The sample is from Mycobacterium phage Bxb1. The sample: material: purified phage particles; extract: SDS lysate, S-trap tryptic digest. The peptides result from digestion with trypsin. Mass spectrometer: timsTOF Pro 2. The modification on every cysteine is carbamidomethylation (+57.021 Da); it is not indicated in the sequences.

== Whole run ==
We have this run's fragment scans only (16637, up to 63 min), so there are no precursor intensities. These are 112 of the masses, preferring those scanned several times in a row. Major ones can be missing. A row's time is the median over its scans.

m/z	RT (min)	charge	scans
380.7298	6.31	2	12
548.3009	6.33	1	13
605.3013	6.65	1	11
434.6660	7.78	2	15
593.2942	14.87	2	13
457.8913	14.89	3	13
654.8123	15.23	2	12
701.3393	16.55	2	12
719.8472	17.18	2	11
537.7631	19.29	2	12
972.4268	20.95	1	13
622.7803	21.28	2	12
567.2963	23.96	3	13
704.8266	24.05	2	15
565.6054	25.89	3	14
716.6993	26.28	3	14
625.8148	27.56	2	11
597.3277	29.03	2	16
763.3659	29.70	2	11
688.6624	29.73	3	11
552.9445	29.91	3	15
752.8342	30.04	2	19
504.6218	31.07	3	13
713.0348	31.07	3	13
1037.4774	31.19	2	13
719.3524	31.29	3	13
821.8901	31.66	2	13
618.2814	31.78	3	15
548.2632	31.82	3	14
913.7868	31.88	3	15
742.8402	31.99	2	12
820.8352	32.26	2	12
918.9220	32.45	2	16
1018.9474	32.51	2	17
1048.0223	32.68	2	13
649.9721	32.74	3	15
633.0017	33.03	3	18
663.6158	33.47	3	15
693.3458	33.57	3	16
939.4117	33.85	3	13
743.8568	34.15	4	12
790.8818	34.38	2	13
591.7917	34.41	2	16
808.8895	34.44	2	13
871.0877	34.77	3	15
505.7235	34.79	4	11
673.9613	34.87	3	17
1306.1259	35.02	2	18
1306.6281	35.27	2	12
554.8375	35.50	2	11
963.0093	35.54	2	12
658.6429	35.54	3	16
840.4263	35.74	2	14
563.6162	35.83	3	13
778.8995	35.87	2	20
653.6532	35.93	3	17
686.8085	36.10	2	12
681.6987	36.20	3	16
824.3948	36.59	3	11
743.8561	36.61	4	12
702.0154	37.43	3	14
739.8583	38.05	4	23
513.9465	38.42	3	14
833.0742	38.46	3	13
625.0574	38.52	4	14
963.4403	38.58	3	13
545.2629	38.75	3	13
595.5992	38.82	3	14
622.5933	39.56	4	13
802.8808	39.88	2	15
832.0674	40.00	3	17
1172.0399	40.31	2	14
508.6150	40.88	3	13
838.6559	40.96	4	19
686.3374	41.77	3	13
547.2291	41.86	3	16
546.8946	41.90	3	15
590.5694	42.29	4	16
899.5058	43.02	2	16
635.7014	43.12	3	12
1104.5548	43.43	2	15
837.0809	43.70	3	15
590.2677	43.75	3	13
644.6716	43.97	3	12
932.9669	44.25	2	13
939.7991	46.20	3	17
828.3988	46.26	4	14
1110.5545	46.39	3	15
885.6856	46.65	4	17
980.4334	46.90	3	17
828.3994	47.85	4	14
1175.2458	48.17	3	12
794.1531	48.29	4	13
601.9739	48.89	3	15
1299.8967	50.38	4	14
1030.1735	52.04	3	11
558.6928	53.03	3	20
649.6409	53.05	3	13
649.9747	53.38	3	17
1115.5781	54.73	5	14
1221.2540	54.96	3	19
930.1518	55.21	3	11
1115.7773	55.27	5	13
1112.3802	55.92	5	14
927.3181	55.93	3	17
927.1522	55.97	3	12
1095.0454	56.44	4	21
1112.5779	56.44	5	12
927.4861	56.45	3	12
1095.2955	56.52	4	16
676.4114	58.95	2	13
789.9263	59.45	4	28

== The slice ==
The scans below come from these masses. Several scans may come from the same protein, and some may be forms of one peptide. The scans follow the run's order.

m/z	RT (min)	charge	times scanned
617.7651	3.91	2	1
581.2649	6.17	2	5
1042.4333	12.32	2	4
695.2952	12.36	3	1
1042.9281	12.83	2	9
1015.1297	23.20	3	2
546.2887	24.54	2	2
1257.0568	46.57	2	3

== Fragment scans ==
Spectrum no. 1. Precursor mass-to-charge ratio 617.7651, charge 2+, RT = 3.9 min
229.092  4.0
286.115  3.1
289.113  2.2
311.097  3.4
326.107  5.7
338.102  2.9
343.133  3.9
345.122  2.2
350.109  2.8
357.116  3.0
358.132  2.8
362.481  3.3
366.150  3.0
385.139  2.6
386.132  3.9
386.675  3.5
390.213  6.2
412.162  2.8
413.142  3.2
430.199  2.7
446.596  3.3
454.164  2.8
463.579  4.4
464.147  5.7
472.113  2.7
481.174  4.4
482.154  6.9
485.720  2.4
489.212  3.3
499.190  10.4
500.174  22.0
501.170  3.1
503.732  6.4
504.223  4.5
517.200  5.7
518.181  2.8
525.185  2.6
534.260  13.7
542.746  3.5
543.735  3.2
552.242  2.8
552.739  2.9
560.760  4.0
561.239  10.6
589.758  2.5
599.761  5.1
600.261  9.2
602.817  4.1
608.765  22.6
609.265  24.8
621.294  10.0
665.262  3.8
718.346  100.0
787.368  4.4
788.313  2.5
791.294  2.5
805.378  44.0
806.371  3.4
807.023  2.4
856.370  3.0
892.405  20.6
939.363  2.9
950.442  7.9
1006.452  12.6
Peak assignments: 390.213 [y3], 534.260 [y5], 621.294 [y6], 718.346 [y7], 805.378 [y8], 892.405 [y9], 1006.452 [y11], 503.732 [y11++], 560.760 [y12++], 229.092 [b3], 286.115 [b4], 343.133 [b5], 517.200 [b7], 788.313 [b10], 430.199 [y4-NH3], 787.368 [y8-H2O], 552.242 [y12-NH3++], 326.107 [b5-NH3], 412.162 [b6-H2O], 413.142 [b6-NH3], 499.190 [b7-H2O], 500.174 [b7-NH3], 608.765 [parent-H2O++], 609.265 [parent-NH3++], 289.113 [GGSS internal], 552.739 [y12-NH3++ M+1]
ID: GGNGGSSPSSGQSR 0.90

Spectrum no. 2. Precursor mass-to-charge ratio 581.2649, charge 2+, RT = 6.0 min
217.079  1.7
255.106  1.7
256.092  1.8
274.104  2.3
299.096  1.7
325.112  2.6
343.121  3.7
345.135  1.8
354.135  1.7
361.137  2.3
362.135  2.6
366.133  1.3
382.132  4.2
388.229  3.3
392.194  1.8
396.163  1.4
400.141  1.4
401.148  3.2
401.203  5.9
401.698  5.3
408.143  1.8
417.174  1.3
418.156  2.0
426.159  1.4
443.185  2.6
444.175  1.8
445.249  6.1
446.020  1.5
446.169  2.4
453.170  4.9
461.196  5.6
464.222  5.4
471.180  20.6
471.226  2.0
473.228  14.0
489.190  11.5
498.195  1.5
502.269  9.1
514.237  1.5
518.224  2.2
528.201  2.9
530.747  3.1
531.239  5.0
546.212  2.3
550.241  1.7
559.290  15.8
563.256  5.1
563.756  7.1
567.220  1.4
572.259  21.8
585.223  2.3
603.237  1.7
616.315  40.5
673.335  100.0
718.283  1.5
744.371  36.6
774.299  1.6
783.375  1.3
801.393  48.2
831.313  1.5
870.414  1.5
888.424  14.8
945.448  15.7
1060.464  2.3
Peak assignments: 388.229 [y4], 445.249 [y5], 502.269 [y6], 559.290 [y7], 616.315 [y8], 673.335 [y9], 744.371 [y10], 801.393 [y11], 401.203 [y11++], 888.424 [y12], 945.448 [y13], 473.228 [y13++], 1060.464 [y14], 530.747 [y14++], 217.079 [b2], 274.104 [b3], 361.137 [b4], 418.156 [b5], 489.190 [b6], 546.212 [b7], 603.237 [b8], 774.299 [b11], 831.313 [b12], 870.414 [y12-H2O], 464.222 [y13-H2O++], 256.092 [b3-H2O], 343.121 [b4-H2O], 400.141 [b5-H2O], 471.180 [b6-H2O], 528.201 [b7-H2O], 585.223 [b8-H2O], 461.196 [a6], 572.259 [parent-H2O++]
ID: TDGSGAGGGGGGGVR 0.99

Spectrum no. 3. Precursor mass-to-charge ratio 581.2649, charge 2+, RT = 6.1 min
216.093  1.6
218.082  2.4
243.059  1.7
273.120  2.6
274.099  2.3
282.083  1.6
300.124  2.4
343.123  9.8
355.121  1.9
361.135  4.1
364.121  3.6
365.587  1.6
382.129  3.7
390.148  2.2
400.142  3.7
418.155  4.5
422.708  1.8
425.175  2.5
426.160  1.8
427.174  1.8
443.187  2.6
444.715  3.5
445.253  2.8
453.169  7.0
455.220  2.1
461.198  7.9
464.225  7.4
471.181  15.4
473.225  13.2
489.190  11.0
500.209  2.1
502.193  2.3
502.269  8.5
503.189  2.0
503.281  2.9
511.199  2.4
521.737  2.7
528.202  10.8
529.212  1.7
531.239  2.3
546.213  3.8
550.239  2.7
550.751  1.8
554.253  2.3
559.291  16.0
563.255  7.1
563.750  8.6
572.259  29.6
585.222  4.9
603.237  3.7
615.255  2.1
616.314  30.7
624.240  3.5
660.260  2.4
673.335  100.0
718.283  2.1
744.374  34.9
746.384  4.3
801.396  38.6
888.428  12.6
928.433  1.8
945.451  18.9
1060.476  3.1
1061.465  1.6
The same precursor as scan 2 and at about the same time. The peaks in common include that scan's y8, y9, y10, y11, y12, y13, y13++ and y14.
Peak assignments: 445.253 [y5], 502.269 [y6], 559.291 [y7], 616.314 [y8], 673.335 [y9], 744.374 [y10], 801.396 [y11], 888.428 [y12], 444.715 [y12++], 945.451 [y13], 473.225 [y13++], 1060.476 [y14], 274.099 [b3], 361.135 [b4], 418.155 [b5], 489.190 [b6], 546.213 [b7], 603.237 [b8], 660.260 [b9], 928.433 [y13-NH3], 464.225 [y13-H2O++], 521.737 [y14-H2O++], 343.123 [b4-H2O], 400.142 [b5-H2O], 471.181 [b6-H2O], 528.202 [b7-H2O], 585.222 [b8-H2O], 461.198 [a6], 572.259 [parent-H2O++], 273.120 [GSGA internal]
ID: TDGSGAGGGGGGGVR 0.99

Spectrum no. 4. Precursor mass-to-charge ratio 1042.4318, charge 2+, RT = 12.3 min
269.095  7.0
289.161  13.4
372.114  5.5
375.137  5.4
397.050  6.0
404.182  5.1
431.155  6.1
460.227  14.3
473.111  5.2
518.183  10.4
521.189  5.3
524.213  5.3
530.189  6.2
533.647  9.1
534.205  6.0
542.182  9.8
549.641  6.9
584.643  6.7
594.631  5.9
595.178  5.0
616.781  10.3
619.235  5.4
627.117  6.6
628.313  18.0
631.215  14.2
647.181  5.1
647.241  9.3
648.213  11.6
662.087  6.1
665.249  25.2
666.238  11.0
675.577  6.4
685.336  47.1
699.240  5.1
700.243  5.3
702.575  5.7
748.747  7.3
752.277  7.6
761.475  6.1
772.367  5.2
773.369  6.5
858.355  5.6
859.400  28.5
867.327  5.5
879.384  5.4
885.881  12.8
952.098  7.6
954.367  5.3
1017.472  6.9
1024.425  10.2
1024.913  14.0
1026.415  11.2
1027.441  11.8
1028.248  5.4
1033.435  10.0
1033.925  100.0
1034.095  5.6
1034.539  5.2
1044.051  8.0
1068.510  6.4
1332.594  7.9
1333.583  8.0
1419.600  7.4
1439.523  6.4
Peak assignments: 289.161 [y3], 460.227 [y5], 628.313 [y7], 685.336 [y8], 772.367 [y9], 859.400 [y10], 1017.472 [y12], 1332.594 [y16], 1419.600 [y17], 431.155 [b4], 518.183 [b5], 665.249 [b6], 752.277 [b7], 647.241 [b6-H2O], 1439.523 [b16-NH3], 1033.435 [parent-H2O++], 1033.925 [parent-NH3++]
ID: SNDNSFSGGSNGTSSGPAGNGGR 0.99

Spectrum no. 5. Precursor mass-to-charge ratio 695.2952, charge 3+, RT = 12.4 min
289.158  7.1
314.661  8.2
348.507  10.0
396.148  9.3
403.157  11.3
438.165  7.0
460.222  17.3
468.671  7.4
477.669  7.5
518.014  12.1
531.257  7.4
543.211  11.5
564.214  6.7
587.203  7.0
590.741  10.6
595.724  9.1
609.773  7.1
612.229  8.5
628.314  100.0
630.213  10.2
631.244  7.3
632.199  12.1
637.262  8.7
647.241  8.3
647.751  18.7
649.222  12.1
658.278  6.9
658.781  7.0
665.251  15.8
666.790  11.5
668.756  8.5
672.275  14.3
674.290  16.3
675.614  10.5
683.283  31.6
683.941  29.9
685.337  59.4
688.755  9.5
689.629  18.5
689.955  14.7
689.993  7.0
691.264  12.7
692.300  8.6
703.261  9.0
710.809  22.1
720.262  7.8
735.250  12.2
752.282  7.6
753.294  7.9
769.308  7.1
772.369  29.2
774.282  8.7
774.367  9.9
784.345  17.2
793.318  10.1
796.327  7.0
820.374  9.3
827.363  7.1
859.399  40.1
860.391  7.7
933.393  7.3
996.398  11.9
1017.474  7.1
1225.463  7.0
The same neutral mass as scan 4, at another charge and at about the same time. Recurring here: that scan's b7, y3, y5, y7, y8, y9, y10 and y12.
Peak assignments: 289.158 [y3], 460.222 [y5], 531.257 [y6], 628.314 [y7], 314.661 [y7++], 685.337 [y8], 772.369 [y9], 859.399 [y10], 1017.474 [y12], 609.773 [y14++], 666.790 [y16++], 827.363 [y19++], 665.251 [b6], 752.282 [b7], 1225.463 [b13], 658.278 [y16-NH3++], 933.393 [y21-NH3++], 647.241 [b6-H2O], 735.250 [b7-NH3], 658.781 [y16-NH3++ M+1]
ID: SNDNSFSGGSNGTSSGPAGNGGR 0.99

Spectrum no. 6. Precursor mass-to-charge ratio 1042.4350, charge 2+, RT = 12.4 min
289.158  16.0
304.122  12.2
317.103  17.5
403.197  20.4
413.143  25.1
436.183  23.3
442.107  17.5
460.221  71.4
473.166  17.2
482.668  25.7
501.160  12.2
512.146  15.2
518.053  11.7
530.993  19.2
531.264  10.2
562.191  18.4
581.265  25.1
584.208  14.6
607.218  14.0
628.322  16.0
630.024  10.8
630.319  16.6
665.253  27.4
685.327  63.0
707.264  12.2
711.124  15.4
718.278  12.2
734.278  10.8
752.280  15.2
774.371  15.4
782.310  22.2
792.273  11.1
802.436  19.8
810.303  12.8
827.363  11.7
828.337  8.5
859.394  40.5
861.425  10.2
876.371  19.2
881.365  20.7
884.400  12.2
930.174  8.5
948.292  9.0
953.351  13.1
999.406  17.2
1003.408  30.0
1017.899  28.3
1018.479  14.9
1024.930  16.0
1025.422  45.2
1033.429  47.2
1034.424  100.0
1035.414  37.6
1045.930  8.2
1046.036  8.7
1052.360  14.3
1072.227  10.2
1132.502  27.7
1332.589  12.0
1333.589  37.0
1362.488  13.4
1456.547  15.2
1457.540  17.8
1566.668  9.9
The same precursor as scan 4 and at about the same time. Shared peaks include scan 4's b6, b7, y3, y5, y7, y8, y10 and y16.
Peak assignments: 289.158 [y3], 403.197 [y4], 460.221 [y5], 531.264 [y6], 628.322 [y7], 685.327 [y8], 859.394 [y10], 1332.589 [y16], 1566.668 [y18], 827.363 [y19++], 884.400 [y20++], 317.103 [b3], 665.253 [b6], 752.280 [b7], 953.351 [b10], 1456.547 [b16], 413.143 [b4-H2O], 501.160 [b5-NH3], 734.278 [b7-H2O], 792.273 [b8-NH3], 1033.429 [parent-H2O++], 1457.540 [b16 M+1]
ID: SNDNSFSGGSNGTSSGPAGNGGR 0.99

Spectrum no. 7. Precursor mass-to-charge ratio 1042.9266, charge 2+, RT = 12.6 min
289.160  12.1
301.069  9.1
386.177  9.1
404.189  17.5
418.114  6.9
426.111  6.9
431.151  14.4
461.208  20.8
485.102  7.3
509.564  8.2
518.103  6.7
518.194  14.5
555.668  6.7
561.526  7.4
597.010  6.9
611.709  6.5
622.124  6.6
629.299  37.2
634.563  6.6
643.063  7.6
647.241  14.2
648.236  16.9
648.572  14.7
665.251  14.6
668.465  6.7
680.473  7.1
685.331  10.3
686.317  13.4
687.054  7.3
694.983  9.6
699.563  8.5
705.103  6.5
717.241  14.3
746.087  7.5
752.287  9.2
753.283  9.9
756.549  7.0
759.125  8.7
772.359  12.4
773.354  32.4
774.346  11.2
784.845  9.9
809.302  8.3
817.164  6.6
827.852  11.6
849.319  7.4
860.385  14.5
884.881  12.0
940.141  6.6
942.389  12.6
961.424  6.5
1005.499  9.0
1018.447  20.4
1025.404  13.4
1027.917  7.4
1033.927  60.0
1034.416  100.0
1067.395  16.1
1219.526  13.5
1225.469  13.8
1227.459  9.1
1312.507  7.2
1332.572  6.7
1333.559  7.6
Against scan 5, the neutral mass is about 0.97 Da heavier. The peaks in common include scan 5's b6, b7, b13 and y3. Moved by the same mass: scan 5's y5 to 461.208, y7 to 629.299, y8 to 686.317, y9 to 773.354, y10 to 860.385.
Peak assignments: 289.160 [y3], 404.189 [y4], 461.208 [y5], 629.299 [y7], 686.317 [y8], 773.354 [y9], 860.385 [y10], 961.424 [y11], 1018.447 [y12], 1219.526 [y14], 1333.559 [y16], 827.852 [y19++], 884.881 [y20++], 942.389 [y21++], 431.151 [b4], 665.251 [b6], 752.287 [b7], 809.302 [b8], 1067.395 [b11], 1225.469 [b13], 1312.507 [b14], 386.177 [y4-H2O], 647.241 [b6-H2O], 648.236 [b6-NH3], 1033.927 [parent-H2O++], 1034.416 [parent-NH3++]
ID: SNDNSFSGGSNGTSSGPAGN[Deamidated]GGR 0.98

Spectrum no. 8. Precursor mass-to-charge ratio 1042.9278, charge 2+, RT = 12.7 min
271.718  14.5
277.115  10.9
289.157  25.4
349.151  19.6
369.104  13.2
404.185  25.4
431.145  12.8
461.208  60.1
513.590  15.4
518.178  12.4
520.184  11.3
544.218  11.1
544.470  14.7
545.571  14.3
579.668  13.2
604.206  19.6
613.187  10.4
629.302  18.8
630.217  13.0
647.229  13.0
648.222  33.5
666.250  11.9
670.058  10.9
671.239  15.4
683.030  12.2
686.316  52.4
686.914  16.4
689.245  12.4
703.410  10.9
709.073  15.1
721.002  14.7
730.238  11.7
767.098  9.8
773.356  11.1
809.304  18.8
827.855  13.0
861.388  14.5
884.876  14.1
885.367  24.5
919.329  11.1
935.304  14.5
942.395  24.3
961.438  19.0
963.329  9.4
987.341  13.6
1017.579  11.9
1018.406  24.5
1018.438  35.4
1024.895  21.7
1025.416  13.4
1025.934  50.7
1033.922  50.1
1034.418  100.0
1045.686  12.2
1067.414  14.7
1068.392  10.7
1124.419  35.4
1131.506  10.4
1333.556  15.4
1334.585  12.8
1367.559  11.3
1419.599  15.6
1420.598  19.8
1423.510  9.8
Same precursor as scan 7 and at about the same time. The peaks in common include scan 7's y8, y9, y11, y12, y16, y19++, y20++ and y21++.
Peak assignments: 289.157 [y3], 404.185 [y4], 461.208 [y5], 629.302 [y7], 686.316 [y8], 773.356 [y9], 961.438 [y11], 1018.438 [y12], 1333.556 [y16], 1420.598 [y17], 827.855 [y19++], 884.876 [y20++], 942.395 [y21++], 431.145 [b4], 518.178 [b5], 809.304 [b8], 1067.414 [b11], 1124.419 [b12], 647.229 [b6-H2O], 648.222 [b6-NH3], 1033.922 [parent-H2O++], 1034.418 [parent-NH3++], 349.151 [NSF internal]
ID: SNDNSFSGGSNGTSSGPAGN[Deamidated]GGR 0.98

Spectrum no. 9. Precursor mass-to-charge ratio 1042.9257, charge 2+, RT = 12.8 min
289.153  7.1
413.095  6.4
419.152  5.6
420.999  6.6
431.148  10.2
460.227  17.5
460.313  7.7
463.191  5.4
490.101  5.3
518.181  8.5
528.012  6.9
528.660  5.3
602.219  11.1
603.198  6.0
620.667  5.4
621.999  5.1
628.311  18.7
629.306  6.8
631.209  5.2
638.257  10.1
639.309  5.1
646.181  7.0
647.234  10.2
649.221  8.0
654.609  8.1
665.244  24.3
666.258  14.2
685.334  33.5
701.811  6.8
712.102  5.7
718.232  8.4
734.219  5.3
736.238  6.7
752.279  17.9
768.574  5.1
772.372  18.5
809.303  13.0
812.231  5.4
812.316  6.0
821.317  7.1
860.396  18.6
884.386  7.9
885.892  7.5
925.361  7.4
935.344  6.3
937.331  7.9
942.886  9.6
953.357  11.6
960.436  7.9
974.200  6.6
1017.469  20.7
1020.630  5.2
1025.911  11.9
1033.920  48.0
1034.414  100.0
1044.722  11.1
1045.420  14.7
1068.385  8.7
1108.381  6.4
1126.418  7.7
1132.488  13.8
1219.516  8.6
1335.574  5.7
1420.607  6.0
Same precursor as scan 7 and at about the same time. A modification may sit on another residue here, which would move the fragments between the two sites. Shared peaks include that scan's b4, b6, b7, b8 and y14.
Peak assignments: 460.227 [y5], 628.311 [y7], 685.334 [y8], 772.372 [y9], 960.436 [y11], 1017.469 [y12], 1132.488 [y13], 1219.516 [y14], 1420.607 [y17], 431.148 [b4], 518.181 [b5], 665.244 [b6], 752.279 [b7], 809.303 [b8], 953.357 [b10], 1068.385 [b11], 701.811 [y17-H2O++], 647.234 [b6-H2O], 935.344 [b10-H2O], 1108.381 [b12-NH3], 925.361 [a10], 1033.920 [parent-H2O++], 1034.414 [parent-NH3++]
ID: SNDNSFSGGSN[Deamidated]GTSSGPAGNGGR 0.99

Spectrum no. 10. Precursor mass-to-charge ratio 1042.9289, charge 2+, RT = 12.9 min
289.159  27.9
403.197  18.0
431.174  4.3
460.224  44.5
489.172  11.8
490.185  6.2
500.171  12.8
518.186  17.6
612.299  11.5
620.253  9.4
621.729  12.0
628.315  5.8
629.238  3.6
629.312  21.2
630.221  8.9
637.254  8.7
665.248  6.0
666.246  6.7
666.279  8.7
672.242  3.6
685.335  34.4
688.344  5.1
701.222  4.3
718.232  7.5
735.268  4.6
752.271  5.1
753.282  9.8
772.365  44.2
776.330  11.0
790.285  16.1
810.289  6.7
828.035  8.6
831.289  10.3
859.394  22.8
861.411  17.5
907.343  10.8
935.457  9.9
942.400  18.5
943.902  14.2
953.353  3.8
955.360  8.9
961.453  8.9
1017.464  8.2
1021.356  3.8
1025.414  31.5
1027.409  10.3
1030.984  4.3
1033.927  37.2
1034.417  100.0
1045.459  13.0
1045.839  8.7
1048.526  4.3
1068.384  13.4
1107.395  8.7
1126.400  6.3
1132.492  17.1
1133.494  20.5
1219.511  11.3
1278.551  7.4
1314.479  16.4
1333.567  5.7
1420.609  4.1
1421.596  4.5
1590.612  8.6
The same precursor as scan 8 and at about the same time. A modification may sit on another residue here, which would move the fragments between the two sites. The peaks in common include scan 8's b5, y3, y16, y17 and y21++.
Peak assignments: 289.159 [y3], 403.197 [y4], 460.224 [y5], 628.315 [y7], 685.335 [y8], 772.365 [y9], 859.394 [y10], 1017.464 [y12], 1132.492 [y13], 1219.511 [y14], 1333.567 [y16], 1420.609 [y17], 942.400 [y21++], 518.186 [b5], 665.248 [b6], 752.271 [b7], 953.353 [b10], 1068.384 [b11], 500.171 [b5-H2O], 735.268 [b7-NH3], 1107.395 [b12-H2O], 490.185 [a5], 637.254 [a6], 1033.927 [parent-H2O++], 1034.417 [parent-NH3++], 1133.494 [y13 M+1]
ID: SNDNSFSGGSN[Deamidated]GTSSGPAGNGGR 0.99

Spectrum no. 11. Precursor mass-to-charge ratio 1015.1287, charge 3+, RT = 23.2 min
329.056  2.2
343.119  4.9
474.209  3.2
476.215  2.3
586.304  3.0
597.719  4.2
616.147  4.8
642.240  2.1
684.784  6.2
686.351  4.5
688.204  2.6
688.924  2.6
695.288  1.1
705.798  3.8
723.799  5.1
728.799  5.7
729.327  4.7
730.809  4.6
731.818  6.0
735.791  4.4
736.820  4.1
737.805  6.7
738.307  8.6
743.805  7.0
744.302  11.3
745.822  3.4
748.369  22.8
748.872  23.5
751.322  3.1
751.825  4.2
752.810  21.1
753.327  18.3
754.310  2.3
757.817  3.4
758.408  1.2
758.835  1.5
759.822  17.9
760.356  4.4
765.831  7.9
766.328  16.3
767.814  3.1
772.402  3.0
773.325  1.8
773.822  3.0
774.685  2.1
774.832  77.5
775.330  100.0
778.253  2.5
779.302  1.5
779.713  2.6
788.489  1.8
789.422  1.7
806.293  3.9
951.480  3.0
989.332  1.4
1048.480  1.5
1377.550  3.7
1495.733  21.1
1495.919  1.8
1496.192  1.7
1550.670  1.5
Peak assignments: no assignments
ID: not identified

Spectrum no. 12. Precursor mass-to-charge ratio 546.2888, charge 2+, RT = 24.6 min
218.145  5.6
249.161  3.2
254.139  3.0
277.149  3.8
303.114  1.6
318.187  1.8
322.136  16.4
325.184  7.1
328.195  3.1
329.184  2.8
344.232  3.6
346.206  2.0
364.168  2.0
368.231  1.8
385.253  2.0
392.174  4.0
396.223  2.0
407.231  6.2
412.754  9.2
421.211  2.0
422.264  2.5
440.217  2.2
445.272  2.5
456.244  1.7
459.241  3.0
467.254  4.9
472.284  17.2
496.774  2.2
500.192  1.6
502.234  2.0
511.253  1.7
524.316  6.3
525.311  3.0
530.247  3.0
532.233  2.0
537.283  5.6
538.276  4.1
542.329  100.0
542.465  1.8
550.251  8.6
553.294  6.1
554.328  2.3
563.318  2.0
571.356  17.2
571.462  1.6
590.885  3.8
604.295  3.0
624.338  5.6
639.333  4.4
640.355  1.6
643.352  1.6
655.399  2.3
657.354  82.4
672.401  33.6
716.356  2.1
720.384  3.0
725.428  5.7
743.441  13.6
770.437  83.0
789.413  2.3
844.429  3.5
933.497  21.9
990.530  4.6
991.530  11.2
Peak assignments: no assignments
ID: no reliable match

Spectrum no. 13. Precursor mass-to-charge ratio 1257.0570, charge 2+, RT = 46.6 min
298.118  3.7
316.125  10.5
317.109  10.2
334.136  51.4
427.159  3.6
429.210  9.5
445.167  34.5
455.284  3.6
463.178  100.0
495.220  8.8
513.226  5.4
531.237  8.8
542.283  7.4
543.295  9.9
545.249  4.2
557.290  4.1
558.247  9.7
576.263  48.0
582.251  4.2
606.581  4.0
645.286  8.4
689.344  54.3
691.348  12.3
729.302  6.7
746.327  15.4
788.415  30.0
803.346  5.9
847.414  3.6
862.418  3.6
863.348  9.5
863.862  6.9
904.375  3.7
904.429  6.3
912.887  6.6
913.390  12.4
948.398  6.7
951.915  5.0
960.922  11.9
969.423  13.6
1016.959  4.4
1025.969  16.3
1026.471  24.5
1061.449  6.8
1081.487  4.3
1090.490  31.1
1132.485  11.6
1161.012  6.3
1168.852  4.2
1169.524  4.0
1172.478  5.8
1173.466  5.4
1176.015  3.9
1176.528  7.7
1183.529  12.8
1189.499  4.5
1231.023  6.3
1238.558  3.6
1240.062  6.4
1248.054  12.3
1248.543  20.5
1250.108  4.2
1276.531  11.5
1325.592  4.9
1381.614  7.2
Peak assignments: 334.136 [y2], 463.178 [y3], 576.263 [y4], 689.344 [y5], 788.415 [y6], 1381.614 [y13], 531.237 [b6], 645.286 [b7], 746.327 [b8], 803.346 [b9], 1061.449 [b12], 1132.485 [b13], 1189.499 [b14], 1276.531 [b15], 316.125 [y2-H2O], 445.167 [y3-H2O], 558.247 [y4-H2O], 513.226 [b6-H2O], 729.302 [b8-NH3], 1172.478 [b14-NH3], 1248.054 [parent-H2O++], 1248.543 [parent-NH3++], 317.109 [SGGD internal], 429.210 [IEW internal], 455.284 [VLIE internal]
ID: GTDGSINTGGSNAGSGGDGYVLIEWE 0.99

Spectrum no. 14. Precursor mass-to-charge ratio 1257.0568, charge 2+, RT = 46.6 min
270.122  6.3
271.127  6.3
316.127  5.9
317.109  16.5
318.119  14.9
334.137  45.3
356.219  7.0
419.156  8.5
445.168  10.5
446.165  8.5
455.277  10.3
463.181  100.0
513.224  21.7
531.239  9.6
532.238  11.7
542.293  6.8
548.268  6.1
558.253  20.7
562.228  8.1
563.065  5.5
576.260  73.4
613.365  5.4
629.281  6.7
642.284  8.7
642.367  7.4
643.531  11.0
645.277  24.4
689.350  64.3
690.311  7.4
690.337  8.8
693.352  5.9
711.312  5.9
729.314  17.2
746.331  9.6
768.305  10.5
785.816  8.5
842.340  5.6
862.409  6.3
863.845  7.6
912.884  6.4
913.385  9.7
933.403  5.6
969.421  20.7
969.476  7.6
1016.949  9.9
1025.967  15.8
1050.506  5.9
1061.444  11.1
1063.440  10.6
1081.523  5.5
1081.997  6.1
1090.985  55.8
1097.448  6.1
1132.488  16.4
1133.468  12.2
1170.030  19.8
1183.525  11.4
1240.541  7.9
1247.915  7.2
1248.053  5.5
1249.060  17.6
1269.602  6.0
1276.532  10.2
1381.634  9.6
The same precursor as scan 13 and at about the same time. Shared peaks include scan 13's b12, b13, b15, y2, y3, y4, y5 and y13.
Peak assignments: 334.137 [y2], 463.181 [y3], 576.260 [y4], 689.350 [y5], 1381.634 [y13], 531.239 [b6], 645.277 [b7], 746.331 [b8], 1061.444 [b12], 1132.488 [b13], 1276.532 [b15], 316.127 [y2-H2O], 445.168 [y3-H2O], 558.253 [y4-H2O], 513.224 [b6-H2O], 729.314 [b8-NH3], 1248.053 [parent-H2O++], 317.109 [SGGD internal], 356.219 [LIE internal], 542.293 [LIEW internal]
ID: GTDGSINTGGSNAGSGGDGYVLIEWE 0.90

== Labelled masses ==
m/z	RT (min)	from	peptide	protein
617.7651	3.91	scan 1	GGNGGSSPSSGQSR	Glycine-rich domain-containing protein (Q9B088)
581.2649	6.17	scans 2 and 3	TDGSGAGGGGGGGVR	Glycine-rich domain-containing protein (Q9B088)
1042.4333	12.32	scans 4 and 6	SNDNSFSGGSNGTSSGPAGNGGR	Glycine-rich domain-containing protein (Q9B088)
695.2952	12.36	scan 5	SNDNSFSGGSNGTSSGPAGNGGR	Glycine-rich domain-containing protein (Q9B088)
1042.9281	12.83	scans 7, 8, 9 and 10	SNDNSFSGGSN[Deamidated]GTSSGPAGNGGR	Glycine-rich domain-containing protein (Q9B088)
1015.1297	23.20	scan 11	unlabelled	-
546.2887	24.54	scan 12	unlabelled	-
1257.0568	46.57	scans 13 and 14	GTDGSINTGGSNAGSGGDGYVLIEWE	Glycine-rich domain-containing protein (Q9B088)

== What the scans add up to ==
- Scans 1, 2, 3, 4, 5, 6, 7, 8, 9, 10, 13 and 14: 4 peptides of Glycine-rich domain-containing protein (33, Q9B088). These scans cover residues 190-267 of its 267 residues.